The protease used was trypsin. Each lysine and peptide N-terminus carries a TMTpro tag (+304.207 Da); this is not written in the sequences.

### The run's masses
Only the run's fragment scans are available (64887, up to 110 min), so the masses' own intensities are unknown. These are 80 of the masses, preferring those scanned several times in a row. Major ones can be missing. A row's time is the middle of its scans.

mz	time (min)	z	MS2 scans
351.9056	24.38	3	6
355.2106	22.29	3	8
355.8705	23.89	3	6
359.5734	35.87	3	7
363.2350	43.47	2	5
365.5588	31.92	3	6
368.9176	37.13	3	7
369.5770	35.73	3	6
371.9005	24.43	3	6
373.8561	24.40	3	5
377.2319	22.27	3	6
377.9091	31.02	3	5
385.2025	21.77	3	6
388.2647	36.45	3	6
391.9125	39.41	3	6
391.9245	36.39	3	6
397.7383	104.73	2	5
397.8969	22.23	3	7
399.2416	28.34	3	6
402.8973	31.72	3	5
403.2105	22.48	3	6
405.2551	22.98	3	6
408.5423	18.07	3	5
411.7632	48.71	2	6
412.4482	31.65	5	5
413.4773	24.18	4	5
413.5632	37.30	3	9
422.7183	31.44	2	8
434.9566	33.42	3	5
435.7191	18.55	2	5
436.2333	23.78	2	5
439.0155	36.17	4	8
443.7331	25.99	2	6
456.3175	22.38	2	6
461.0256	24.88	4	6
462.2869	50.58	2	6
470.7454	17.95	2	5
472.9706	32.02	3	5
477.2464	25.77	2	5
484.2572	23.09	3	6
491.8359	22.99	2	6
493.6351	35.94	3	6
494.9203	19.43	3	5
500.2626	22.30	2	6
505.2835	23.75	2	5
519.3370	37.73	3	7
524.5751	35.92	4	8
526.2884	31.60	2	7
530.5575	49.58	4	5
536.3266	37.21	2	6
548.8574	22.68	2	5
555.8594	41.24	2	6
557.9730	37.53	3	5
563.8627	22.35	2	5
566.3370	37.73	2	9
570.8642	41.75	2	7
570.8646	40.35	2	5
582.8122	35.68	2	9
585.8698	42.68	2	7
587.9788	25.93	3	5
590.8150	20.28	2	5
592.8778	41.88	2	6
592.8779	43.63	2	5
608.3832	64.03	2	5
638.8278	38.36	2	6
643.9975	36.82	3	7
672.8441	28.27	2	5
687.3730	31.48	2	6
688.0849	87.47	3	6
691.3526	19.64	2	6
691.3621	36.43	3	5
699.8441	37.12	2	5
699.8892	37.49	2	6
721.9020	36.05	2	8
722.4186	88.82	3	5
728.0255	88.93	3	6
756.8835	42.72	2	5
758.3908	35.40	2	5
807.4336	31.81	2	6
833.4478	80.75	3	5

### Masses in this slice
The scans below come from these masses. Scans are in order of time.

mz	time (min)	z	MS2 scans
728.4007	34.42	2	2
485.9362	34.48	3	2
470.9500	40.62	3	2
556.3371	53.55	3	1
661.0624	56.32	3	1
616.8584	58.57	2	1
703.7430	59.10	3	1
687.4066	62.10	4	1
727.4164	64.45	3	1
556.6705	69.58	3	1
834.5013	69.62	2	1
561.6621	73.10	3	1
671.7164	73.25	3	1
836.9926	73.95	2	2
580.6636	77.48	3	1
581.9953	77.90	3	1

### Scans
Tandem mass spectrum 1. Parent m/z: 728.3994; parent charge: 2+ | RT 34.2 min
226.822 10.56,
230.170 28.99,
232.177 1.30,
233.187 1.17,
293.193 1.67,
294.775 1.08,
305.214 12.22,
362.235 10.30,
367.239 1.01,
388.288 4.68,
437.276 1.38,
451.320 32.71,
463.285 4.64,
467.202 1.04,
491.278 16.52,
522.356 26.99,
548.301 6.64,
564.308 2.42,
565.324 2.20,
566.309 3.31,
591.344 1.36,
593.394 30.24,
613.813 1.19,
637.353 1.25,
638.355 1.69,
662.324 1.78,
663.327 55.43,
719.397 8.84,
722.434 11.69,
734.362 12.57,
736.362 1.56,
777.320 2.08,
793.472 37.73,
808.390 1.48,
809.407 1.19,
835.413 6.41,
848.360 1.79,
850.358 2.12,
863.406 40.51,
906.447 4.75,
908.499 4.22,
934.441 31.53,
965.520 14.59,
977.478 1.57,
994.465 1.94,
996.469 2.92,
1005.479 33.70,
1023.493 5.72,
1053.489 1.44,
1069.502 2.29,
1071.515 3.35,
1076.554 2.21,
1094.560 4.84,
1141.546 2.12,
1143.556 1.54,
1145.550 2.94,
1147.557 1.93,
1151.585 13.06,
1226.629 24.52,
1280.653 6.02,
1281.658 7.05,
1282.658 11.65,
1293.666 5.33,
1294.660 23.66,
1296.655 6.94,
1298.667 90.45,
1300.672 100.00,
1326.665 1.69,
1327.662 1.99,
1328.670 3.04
Putative IDs:
* GEGDAEAAK, 99%
Explained peaks: b4 at 663.327; b6 at 863.406; y5 at 793.472; b8 at 1005.479; y1 at 451.320; b7 at 934.441; y3 at 593.394; y2 at 522.356; b2 at 491.278; y7 at 965.520; b5 at 734.362; cleaved tag at 305.214; y4 at 722.434; b1 at 362.235; parent-H2O 2+ at 719.397; b3 at 548.301; a6 at 835.413; y8 at 1094.560; a7 at 906.447; a2 at 463.285; y6 at 908.499; y8-H2O at 1076.554; a8 at 977.478

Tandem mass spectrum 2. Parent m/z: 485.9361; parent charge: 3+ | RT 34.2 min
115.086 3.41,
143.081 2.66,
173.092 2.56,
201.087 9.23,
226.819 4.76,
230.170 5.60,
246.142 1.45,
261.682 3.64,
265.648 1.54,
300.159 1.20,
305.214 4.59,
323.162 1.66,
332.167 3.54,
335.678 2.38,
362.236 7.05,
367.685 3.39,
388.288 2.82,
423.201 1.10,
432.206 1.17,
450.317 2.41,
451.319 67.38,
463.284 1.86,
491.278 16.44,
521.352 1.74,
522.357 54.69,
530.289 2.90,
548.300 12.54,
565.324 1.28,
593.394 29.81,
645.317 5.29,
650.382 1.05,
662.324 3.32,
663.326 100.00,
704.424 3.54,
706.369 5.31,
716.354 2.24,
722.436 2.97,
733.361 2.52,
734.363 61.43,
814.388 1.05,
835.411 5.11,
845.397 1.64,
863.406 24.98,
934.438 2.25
Same neutral mass as scan 1, at another charge and at about the same time. Shared peaks include scan 1's b4, b5, b6, b7, y1, y2, y3 and y4.
Putative IDs:
* GEGDAEAAK, 99%
Explained peaks: b4 at 663.326; y1 at 451.319; b5 at 734.363; y2 at 522.357; y3 at 593.394; b6 at 863.406; b2 at 491.278; b3 at 548.300; int AE at 201.087; b1 at 362.236; a5 at 706.369; b4-H2O at 645.317; a6 at 835.411; cleaved tag at 305.214; y2 2+ at 261.682; y4-H2O at 704.424; int AA-CO at 115.086; y4 at 722.436; b3-H2O at 530.289; int AA at 143.081; int AE-CO at 173.092; b7 at 934.438; b5-H2O at 716.354; a2 at 463.284; b6-H2O at 845.397

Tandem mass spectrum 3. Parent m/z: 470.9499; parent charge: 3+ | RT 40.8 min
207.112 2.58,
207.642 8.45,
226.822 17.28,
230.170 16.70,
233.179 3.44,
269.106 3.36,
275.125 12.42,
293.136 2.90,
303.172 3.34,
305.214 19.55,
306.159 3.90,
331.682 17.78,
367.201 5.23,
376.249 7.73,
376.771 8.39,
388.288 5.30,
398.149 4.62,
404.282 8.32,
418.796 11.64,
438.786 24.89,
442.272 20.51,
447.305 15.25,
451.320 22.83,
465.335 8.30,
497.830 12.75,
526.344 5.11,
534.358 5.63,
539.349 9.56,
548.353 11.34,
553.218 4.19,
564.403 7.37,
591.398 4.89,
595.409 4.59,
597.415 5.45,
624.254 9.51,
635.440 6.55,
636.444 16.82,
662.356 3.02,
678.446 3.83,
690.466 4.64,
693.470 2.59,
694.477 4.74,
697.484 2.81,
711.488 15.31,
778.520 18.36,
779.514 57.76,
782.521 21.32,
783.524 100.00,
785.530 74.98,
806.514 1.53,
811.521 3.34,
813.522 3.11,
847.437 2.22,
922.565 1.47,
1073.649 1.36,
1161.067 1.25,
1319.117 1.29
Putative IDs:
* HYGANIK, 90%
Explained peaks: y1 at 451.320; b1 at 442.272; cleaved tag at 305.214; b3 2+ at 331.682; y2 at 564.403; b4 2+ at 367.201; y3 at 678.446; b2 2+ at 303.172; b3 at 662.356; b5 at 847.437

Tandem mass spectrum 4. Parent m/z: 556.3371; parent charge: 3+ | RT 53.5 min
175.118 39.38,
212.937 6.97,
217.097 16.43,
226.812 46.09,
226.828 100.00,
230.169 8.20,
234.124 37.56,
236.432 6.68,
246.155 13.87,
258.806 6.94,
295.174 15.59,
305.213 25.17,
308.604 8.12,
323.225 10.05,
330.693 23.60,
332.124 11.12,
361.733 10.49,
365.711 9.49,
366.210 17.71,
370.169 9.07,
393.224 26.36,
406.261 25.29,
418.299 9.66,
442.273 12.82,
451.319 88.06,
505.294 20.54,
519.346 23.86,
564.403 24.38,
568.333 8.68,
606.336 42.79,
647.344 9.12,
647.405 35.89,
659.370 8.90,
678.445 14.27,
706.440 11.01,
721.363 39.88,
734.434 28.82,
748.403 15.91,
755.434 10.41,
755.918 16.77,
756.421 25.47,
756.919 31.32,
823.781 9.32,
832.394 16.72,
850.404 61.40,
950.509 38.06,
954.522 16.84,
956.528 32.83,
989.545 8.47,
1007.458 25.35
Putative IDs:
* TLQSPSANIK, 95%
Explained peaks: y1 at 451.319; b3 at 647.405; b4 at 734.434; b1 at 406.261; cleaved tag at 305.213; y2 at 564.403; b2 at 519.346; y3 at 678.445; a4 at 706.440; int PSAN at 370.169

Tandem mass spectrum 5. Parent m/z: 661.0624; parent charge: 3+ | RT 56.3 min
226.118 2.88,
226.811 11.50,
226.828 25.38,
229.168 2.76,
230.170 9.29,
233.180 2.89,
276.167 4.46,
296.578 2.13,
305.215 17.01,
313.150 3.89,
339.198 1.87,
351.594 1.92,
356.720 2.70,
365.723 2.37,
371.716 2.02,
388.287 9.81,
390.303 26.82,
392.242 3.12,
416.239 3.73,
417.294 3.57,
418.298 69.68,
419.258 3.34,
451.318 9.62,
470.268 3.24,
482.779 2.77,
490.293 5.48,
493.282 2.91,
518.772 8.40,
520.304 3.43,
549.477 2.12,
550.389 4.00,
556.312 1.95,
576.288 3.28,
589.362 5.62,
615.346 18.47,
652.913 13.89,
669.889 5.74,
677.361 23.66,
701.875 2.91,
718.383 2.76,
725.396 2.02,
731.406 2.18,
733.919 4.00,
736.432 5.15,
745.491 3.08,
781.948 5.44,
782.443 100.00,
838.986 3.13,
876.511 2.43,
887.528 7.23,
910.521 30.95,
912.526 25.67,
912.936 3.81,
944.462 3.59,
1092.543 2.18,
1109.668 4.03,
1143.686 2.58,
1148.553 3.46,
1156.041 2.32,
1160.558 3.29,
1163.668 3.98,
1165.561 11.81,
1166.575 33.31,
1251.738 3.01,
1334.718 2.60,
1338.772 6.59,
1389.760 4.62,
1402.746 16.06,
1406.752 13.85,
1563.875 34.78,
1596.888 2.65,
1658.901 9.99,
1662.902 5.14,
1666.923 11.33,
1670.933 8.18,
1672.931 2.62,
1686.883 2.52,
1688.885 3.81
Putative IDs:
* IPQSAAKPYIER, 99%
Explained peaks: y11 2+ at 782.443; b1 at 418.298; y11 at 1563.875; a1 at 390.303; y5 at 677.361; cleaved tag at 305.215; b7 2+ at 652.913; int PQSAAK at 887.528; y9 at 1338.772; y9 2+ at 669.889; y6 at 1109.668; y10 2+ at 733.919; y7-NH3 at 1163.668; int PQS at 313.150; y8 at 1251.738; int PQ at 226.118

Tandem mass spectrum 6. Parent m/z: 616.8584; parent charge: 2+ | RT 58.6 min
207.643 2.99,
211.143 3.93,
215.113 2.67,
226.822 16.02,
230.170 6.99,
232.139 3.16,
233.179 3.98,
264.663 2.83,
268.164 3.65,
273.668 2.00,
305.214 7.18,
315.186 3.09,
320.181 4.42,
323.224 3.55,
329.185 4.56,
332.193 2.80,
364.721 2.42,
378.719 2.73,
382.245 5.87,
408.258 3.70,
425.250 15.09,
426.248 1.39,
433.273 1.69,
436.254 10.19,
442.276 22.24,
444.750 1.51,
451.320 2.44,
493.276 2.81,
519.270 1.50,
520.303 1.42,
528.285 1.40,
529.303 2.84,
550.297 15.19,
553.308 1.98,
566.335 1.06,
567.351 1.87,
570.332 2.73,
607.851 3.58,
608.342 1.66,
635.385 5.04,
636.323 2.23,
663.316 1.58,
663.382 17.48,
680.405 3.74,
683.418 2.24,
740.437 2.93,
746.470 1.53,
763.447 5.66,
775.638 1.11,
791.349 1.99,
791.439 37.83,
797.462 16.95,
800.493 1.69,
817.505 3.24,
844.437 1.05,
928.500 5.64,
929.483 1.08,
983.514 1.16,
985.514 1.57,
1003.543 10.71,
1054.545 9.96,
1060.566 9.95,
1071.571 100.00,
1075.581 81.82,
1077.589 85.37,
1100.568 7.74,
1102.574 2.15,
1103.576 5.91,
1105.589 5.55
Putative IDs:
* MGGLQPLGR, 99%
Explained peaks: b5 at 791.439; y4 at 442.276; b4 at 663.382; y8 at 797.462; b3 at 550.297; y4-NH3 at 425.250; b1 at 436.254; cleaved tag at 305.214; a5 at 763.447; a4 at 635.385; a1 at 408.258; int PLG at 268.164; parent-H2O 2+ at 607.851; y2 at 232.139; y7 at 740.437; b2 at 493.276; y5 at 570.332; y2-NH3 at 215.113; y6 at 683.418; y5-NH3 at 553.308; parent-NH3 2+ at 608.342

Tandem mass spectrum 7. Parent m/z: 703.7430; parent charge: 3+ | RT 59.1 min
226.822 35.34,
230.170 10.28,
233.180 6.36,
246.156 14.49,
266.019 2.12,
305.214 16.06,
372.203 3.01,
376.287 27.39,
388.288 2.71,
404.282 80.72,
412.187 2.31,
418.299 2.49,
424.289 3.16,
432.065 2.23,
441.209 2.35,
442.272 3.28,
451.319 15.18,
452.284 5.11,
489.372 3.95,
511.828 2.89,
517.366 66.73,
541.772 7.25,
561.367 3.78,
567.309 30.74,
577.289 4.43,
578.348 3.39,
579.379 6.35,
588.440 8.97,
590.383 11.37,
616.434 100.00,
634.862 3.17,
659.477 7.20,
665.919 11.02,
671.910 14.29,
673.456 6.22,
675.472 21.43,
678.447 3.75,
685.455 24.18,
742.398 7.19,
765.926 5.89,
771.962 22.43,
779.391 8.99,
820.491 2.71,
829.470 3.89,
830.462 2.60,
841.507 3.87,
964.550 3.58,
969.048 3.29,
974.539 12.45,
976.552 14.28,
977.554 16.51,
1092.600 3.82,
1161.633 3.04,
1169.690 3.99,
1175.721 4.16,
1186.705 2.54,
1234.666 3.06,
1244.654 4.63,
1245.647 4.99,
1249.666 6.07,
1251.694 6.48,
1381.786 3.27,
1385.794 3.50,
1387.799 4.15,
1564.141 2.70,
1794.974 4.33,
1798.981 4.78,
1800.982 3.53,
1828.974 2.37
Putative IDs:
* FDPDGKYVQK, 99%
Explained peaks: b2 at 567.309; y8 2+ at 771.962; cleaved tag at 305.214; y1 at 451.319; y6 2+ at 665.919; b4 at 779.391; b6-NH3 at 1251.694; y2 at 579.379; b8 2+ at 765.926; b1 at 452.284; y9 2+ at 829.470; y4 at 841.507; y2-H2O at 561.367; y3 at 678.447; b6 2+ at 634.862; a1 at 424.289

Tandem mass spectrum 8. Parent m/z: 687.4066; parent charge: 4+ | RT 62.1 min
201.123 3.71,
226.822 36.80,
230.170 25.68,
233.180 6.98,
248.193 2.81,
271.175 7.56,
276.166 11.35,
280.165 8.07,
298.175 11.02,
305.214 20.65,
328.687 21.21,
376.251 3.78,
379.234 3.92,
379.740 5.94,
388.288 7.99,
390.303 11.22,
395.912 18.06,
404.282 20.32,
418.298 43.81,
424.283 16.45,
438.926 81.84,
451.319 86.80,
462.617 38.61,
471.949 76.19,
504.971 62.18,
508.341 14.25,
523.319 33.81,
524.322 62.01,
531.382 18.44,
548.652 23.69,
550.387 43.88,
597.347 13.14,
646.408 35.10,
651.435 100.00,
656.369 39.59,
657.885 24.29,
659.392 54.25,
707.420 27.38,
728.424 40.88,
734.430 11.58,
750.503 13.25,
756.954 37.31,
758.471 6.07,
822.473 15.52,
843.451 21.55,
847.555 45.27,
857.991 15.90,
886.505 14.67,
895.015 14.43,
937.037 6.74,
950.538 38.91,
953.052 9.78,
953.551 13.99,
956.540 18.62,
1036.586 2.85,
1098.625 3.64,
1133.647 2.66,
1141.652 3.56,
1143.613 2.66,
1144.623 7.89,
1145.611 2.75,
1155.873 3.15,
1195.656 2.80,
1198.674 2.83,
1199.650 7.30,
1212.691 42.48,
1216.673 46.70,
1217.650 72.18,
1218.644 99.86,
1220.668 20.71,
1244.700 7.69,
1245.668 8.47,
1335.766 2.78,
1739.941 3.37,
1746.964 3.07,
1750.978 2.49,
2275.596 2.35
Putative IDs:
* VHDPKEVVMAGQPVTVK, 99%
Explained peaks: y3 at 651.435; y1 at 451.319; b6 3+ at 438.926; b7 3+ at 471.949; b8 3+ at 504.971; y5 at 847.555; y2 at 550.387; b3 at 656.369; b12 2+ at 950.538; b8 2+ at 756.954; b7 2+ at 707.420; b6 2+ at 657.885; b9 3+ at 548.652; b3 2+ at 328.687; cleaved tag at 305.214; b1 at 404.282; b5 3+ at 395.912; y5 2+ at 424.283; b10 2+ at 857.991; b9 2+ at 822.473; b11 2+ at 886.505; y4 at 750.503; int PVT at 298.175; int PVT-H2O at 280.165; b2 2+ at 271.175; int PKEV at 758.471; int VT at 201.123

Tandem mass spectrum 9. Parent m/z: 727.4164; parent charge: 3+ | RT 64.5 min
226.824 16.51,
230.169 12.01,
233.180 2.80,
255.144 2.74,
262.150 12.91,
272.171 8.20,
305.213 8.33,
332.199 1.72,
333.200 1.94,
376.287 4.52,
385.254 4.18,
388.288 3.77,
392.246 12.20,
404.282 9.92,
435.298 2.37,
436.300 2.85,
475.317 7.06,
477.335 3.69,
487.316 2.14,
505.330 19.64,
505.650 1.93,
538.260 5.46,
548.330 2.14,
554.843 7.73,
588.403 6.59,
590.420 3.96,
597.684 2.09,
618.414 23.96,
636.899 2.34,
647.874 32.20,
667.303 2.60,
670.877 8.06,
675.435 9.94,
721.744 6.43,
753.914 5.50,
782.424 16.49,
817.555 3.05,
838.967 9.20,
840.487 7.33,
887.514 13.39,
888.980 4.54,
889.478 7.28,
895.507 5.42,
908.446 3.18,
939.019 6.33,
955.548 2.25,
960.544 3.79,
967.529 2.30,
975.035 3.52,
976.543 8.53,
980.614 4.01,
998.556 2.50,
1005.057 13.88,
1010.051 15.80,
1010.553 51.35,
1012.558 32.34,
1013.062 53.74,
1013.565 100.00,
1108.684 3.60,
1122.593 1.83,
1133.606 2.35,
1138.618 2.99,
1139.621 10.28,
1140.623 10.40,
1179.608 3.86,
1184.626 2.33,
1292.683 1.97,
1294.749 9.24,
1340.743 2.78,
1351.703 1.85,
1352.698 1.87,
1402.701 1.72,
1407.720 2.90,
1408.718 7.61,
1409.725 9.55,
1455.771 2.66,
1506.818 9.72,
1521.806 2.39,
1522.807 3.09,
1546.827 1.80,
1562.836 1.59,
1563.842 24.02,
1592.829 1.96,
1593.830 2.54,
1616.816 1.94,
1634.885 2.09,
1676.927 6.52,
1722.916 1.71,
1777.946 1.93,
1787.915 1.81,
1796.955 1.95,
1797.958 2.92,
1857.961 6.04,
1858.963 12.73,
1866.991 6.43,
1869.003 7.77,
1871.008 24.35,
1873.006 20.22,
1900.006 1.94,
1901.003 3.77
Putative IDs:
* VALHDKLQEFESR, 90%
Explained peaks: y2 at 262.150; b1 at 404.282; cleaved tag at 305.213; y8 2+ at 670.877; b5 at 840.487; y12 2+ M+1 at 889.478; b2 at 475.317; b3 at 588.403; parent-NH3 3+ at 721.744; y4 at 538.260; y12 2+ at 888.980; a1 at 376.287; y7 at 908.446; y8 at 1340.743; y9 at 1455.771; y5 at 667.303; y10 M+1 at 1593.830; b6 2+ at 636.899; y10 at 1592.829

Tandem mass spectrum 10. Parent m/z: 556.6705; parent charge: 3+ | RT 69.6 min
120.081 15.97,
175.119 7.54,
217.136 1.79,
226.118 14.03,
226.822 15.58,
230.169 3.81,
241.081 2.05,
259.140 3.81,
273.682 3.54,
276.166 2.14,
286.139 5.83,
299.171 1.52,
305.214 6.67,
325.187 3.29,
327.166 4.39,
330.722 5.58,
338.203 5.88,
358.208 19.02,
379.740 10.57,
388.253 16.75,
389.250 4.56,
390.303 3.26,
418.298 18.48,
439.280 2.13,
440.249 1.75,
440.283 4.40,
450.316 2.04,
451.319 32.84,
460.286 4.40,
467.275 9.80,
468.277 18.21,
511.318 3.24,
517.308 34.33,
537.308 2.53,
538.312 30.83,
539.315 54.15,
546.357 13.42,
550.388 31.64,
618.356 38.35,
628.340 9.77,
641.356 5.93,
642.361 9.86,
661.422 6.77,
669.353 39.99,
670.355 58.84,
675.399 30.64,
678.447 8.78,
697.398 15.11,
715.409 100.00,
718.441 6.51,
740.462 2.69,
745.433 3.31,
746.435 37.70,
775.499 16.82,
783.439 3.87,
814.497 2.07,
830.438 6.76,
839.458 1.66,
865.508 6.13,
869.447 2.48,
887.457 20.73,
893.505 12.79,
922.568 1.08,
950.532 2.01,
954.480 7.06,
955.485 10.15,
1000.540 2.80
Putative IDs:
* IQEAFPQVK, 99%
Explained peaks: b4 at 746.435; y1 at 451.319; y2 at 550.388; b3 at 675.399; b1 at 418.298; y4 at 775.499; y4 2+ at 388.253; imm. F at 120.081; b2 at 546.357; b5 at 893.505; y4-NH3 2+ at 379.740; y3 at 678.447; y3-NH3 at 661.422; cleaved tag at 305.214; a4 at 718.441; a5 at 865.508; int PQV at 325.187; a1 at 390.303; y5 at 922.568
Another precursor seems to contribute: YAMIGDPTGALTR (3+, m/z 557.30): y1 at 175.119; y2 at 276.166; y3 at 389.250; y4 at 460.286; y5 at 517.308; b2 at 539.315; y6 at 618.356; b3 at 670.355; y7 at 715.409; b4 at 783.439; y8 at 830.438; y9 at 887.457; b6 at 955.485; y10 at 1000.540

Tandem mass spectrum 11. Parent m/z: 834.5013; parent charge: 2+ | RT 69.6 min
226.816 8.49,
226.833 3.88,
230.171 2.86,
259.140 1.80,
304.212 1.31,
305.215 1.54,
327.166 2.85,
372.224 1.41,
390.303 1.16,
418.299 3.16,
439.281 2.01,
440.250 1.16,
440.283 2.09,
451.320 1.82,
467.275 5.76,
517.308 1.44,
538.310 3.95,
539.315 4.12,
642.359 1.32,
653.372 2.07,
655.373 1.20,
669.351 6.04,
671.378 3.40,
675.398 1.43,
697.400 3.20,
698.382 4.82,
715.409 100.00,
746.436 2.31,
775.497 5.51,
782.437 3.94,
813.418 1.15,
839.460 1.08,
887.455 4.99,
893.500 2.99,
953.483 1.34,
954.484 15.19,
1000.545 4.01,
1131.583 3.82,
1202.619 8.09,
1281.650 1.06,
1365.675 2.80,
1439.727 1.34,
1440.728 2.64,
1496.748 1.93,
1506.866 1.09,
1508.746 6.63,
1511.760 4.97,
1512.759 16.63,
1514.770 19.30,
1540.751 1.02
Same neutral mass as scan 10, at another charge and at about the same time. The peaks in common include that scan's b1, b3, b4, b5, y1 and y4.
Putative IDs:
* IQEAFPQVK, 90%
Explained peaks: y4 at 775.497; b1 at 418.299; b5 at 893.500; b4 at 746.436; y1 at 451.320; cleaved tag at 305.215; b3 at 675.398; a1 at 390.303
Another precursor seems to contribute: YAMIGDPTGALTR (2+, m/z 835.45): y5 at 517.308; b2 at 539.315; y7 at 715.409; y9 at 887.455; y10 at 1000.545; y11 at 1131.583; y12 at 1202.619; b10 at 1281.650

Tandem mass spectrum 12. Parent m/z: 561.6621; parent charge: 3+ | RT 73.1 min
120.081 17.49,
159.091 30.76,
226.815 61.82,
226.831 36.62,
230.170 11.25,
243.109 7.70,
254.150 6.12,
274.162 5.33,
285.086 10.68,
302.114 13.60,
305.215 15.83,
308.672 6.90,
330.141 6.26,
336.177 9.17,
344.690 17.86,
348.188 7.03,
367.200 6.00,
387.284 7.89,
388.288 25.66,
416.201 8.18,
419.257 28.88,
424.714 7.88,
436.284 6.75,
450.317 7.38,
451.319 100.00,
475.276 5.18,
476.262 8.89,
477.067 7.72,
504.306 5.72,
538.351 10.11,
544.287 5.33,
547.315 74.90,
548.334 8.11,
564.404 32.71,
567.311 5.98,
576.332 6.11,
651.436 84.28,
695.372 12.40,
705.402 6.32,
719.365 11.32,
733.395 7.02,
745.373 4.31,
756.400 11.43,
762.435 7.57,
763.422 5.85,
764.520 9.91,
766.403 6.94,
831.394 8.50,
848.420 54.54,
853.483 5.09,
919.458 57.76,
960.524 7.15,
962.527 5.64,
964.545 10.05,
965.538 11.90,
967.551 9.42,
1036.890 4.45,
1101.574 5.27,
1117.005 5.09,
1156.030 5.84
Putative IDs:
* NQWDAISLK, 99%
Explained peaks: y1 at 451.319; y3 at 651.436; b2 at 547.315; b5 at 919.458; b4 at 848.420; y2 at 564.404; imm. W at 159.091; b1 at 419.257; cleaved tag at 305.215; int WD at 302.114; y4 at 764.520; b4-NH3 at 831.394; b3 at 733.395; a3 at 705.402; b7-H2O at 1101.574

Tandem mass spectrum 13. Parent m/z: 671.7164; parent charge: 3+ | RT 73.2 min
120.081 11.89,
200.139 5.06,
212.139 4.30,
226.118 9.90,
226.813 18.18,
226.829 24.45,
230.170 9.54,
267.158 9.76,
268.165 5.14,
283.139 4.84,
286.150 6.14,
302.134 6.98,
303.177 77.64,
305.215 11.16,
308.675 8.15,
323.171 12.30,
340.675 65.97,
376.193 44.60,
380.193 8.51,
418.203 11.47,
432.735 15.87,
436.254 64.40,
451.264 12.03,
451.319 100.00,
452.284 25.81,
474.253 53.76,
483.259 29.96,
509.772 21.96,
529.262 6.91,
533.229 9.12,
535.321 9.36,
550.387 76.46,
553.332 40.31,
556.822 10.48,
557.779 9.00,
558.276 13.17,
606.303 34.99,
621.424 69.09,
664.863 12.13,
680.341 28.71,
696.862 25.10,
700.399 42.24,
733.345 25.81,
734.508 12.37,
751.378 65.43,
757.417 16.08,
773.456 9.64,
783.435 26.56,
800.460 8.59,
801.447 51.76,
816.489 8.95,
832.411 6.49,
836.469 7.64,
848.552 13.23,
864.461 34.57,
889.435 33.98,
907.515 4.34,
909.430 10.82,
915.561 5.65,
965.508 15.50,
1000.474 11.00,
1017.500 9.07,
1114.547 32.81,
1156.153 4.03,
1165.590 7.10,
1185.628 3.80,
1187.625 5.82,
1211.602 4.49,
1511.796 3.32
Putative IDs:
* MPM[Oxidation]AITAENLAVK, 99%
Explained peaks: y1 at 451.319; y2 at 550.387; y3 at 621.424; b4 at 751.378; b1 at 436.254; b5 at 864.461; b3 at 680.341; b6 at 965.508; y5 at 848.552; y4 at 734.508; cleaved tag at 305.215; b5-CH4SO at 800.460; a5 at 836.469; b8 at 1165.590; int TAE at 302.134
Another precursor seems to contribute: FTFTPPQGVTVDDQR (3+, m/z 671.35): y2 at 303.177; y3 at 418.203; y4 at 533.229; b2 at 553.332; b3 at 700.399; y6 at 733.345; b4 at 801.447; y7 at 832.411; y8 at 889.435; y9 at 1017.500; y10 at 1114.547; y11 at 1211.602

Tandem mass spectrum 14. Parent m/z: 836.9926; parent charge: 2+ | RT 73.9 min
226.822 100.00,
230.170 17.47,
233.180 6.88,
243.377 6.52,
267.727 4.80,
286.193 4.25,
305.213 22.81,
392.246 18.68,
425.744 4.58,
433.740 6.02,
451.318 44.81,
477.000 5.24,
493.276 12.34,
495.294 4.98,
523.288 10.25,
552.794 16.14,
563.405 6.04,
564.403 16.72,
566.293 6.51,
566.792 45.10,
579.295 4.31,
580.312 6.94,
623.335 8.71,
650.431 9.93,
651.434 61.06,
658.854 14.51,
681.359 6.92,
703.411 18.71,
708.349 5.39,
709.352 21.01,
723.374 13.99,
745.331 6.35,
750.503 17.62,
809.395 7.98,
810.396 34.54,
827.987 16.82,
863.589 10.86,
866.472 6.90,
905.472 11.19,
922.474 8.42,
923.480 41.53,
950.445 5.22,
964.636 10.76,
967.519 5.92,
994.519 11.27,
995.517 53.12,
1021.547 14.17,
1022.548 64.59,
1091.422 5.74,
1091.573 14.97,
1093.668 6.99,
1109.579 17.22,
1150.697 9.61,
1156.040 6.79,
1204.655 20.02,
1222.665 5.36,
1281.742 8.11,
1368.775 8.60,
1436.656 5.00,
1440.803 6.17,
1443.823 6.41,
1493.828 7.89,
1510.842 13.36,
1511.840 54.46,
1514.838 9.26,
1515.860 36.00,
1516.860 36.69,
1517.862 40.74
Putative IDs:
* SMGETLVSLK, 99%
Explained peaks: b7 at 1022.548; y3 at 651.434; y1 at 451.318; b6 at 923.480; b5 at 810.396; cleaved tag at 305.213; b4 at 709.352; b9-H2O at 1204.655; b1 at 392.246; y4 at 750.503; b8 at 1109.579; parent-H2O 2+ at 827.987; y2 at 564.403; b8-H2O at 1091.573; b6-H2O at 905.472; y5 at 863.589; y6 at 964.636; b2 at 523.288; y8 at 1150.697; y9 at 1281.742; y7 at 1093.668; b3 at 580.312; a4 at 681.359; b9 at 1222.665; a2 at 495.294

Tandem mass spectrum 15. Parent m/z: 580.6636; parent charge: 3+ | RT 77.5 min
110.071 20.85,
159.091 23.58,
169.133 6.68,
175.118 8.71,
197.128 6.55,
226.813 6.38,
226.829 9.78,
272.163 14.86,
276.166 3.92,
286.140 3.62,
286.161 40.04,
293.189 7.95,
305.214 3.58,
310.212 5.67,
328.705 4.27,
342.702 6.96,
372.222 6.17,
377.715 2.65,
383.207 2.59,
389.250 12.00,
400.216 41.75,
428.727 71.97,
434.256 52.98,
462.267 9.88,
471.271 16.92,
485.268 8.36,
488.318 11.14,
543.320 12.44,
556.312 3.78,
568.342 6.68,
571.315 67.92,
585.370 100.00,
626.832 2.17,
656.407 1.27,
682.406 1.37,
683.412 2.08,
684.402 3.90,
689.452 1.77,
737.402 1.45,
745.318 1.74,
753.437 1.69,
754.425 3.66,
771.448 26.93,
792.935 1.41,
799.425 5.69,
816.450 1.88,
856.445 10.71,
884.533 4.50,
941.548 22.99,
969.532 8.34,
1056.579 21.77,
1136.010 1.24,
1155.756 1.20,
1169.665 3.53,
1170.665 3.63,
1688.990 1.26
Putative IDs:
* EHIDGLWPVLTR, 99%
Explained peaks: y5 at 585.370; b5 2+ at 428.727; b2 at 571.315; b1 at 434.256; b4 2+ at 400.216; b2 2+ at 286.161; y6 at 771.448; imm. W at 159.091; y8 at 941.548; y9 at 1056.579; imm. H at 110.071; a2 at 543.320; y3 at 389.250; y4 at 488.318; b5 at 856.445; y1 at 175.118; b6 2+ at 485.268; b6 at 969.532; y5 2+ at 293.189; b3 2+ at 342.702; int PV-CO at 169.133; y5-NH3 at 568.342; int PV at 197.128; y3-NH3 at 372.222; b4 at 799.425; int PVL at 310.212; y7 at 884.533; y2 at 276.166; b3 at 684.402; y6-NH3 at 754.425; y10 M+1 at 1170.665; int IDG at 286.140; cleaved tag at 305.214; y10 at 1169.665; y6-NH3 2+ at 377.715; int WPV at 383.207; b8 2+ at 626.832; y6-H2O at 753.437; a3 at 656.407

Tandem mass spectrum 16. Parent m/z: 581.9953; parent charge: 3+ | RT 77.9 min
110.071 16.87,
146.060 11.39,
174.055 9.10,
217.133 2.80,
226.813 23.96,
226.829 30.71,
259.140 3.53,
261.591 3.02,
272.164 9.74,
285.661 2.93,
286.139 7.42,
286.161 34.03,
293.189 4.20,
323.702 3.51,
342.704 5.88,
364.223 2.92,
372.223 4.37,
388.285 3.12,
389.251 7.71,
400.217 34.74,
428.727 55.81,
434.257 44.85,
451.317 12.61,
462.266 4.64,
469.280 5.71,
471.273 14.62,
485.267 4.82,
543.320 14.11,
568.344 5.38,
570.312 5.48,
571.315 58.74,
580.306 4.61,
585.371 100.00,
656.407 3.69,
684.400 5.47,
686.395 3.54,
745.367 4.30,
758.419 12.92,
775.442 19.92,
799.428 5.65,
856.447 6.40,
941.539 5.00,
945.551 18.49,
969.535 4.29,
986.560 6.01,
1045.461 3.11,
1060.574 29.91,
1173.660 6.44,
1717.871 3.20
Compared with scan 15, this peptide measures about 4.00 Da heavier. Recurring here: that scan's b4 2+, b5, b5 2+, b6, b6 2+, y3, y5 and y5 2+. Moved by the same mass: scan 15's y6 to 775.442, y8 to 945.551, y9 to 1060.574, y10 to 1173.660.
Putative IDs:
* EHIDGLW[Trp->Kynurenin]PVLTR, 90%
Explained peaks: y5 at 585.371; b2 at 571.315; b5 2+ at 428.727; b1 at 434.257; b4 2+ at 400.217; b2 2+ at 286.161; y9 at 1060.574; y6 at 775.442; y8 at 945.551; imm. H at 110.071; a2 at 543.320; y6-NH3 at 758.419; y3 at 389.251; int IDG at 286.139; y10 at 1173.660; b5 at 856.447; b3 2+ at 342.704; b4 at 799.428; b3 at 684.400; y5-NH3 at 568.344; a6 at 941.539; b6 2+ at 485.267; b7 2+ at 580.306; y3-NH3 at 372.223; b6 at 969.535; y5 2+ at 293.189; a3 at 656.407; y2-NH3 at 259.140

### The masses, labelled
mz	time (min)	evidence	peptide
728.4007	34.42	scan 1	GEGDAEAAK
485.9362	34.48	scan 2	GEGDAEAAK
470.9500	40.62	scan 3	HYGANIK
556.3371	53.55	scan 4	TLQSPSANIK
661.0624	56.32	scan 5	IPQSAAKPYIER
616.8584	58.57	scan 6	MGGLQPLGR
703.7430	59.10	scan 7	FDPDGKYVQK
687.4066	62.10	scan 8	VHDPKEVVMAGQPVTVK
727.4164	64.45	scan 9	VALHDKLQEFESR
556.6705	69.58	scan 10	IQEAFPQVK
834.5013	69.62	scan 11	IQEAFPQVK
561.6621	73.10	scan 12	NQWDAISLK
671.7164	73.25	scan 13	MPM[Oxidation]AITAENLAVK
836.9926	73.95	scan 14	SMGETLVSLK
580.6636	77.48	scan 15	EHIDGLWPVLTR
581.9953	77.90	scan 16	EHIDGLW[Trp->Kynurenin]PVLTR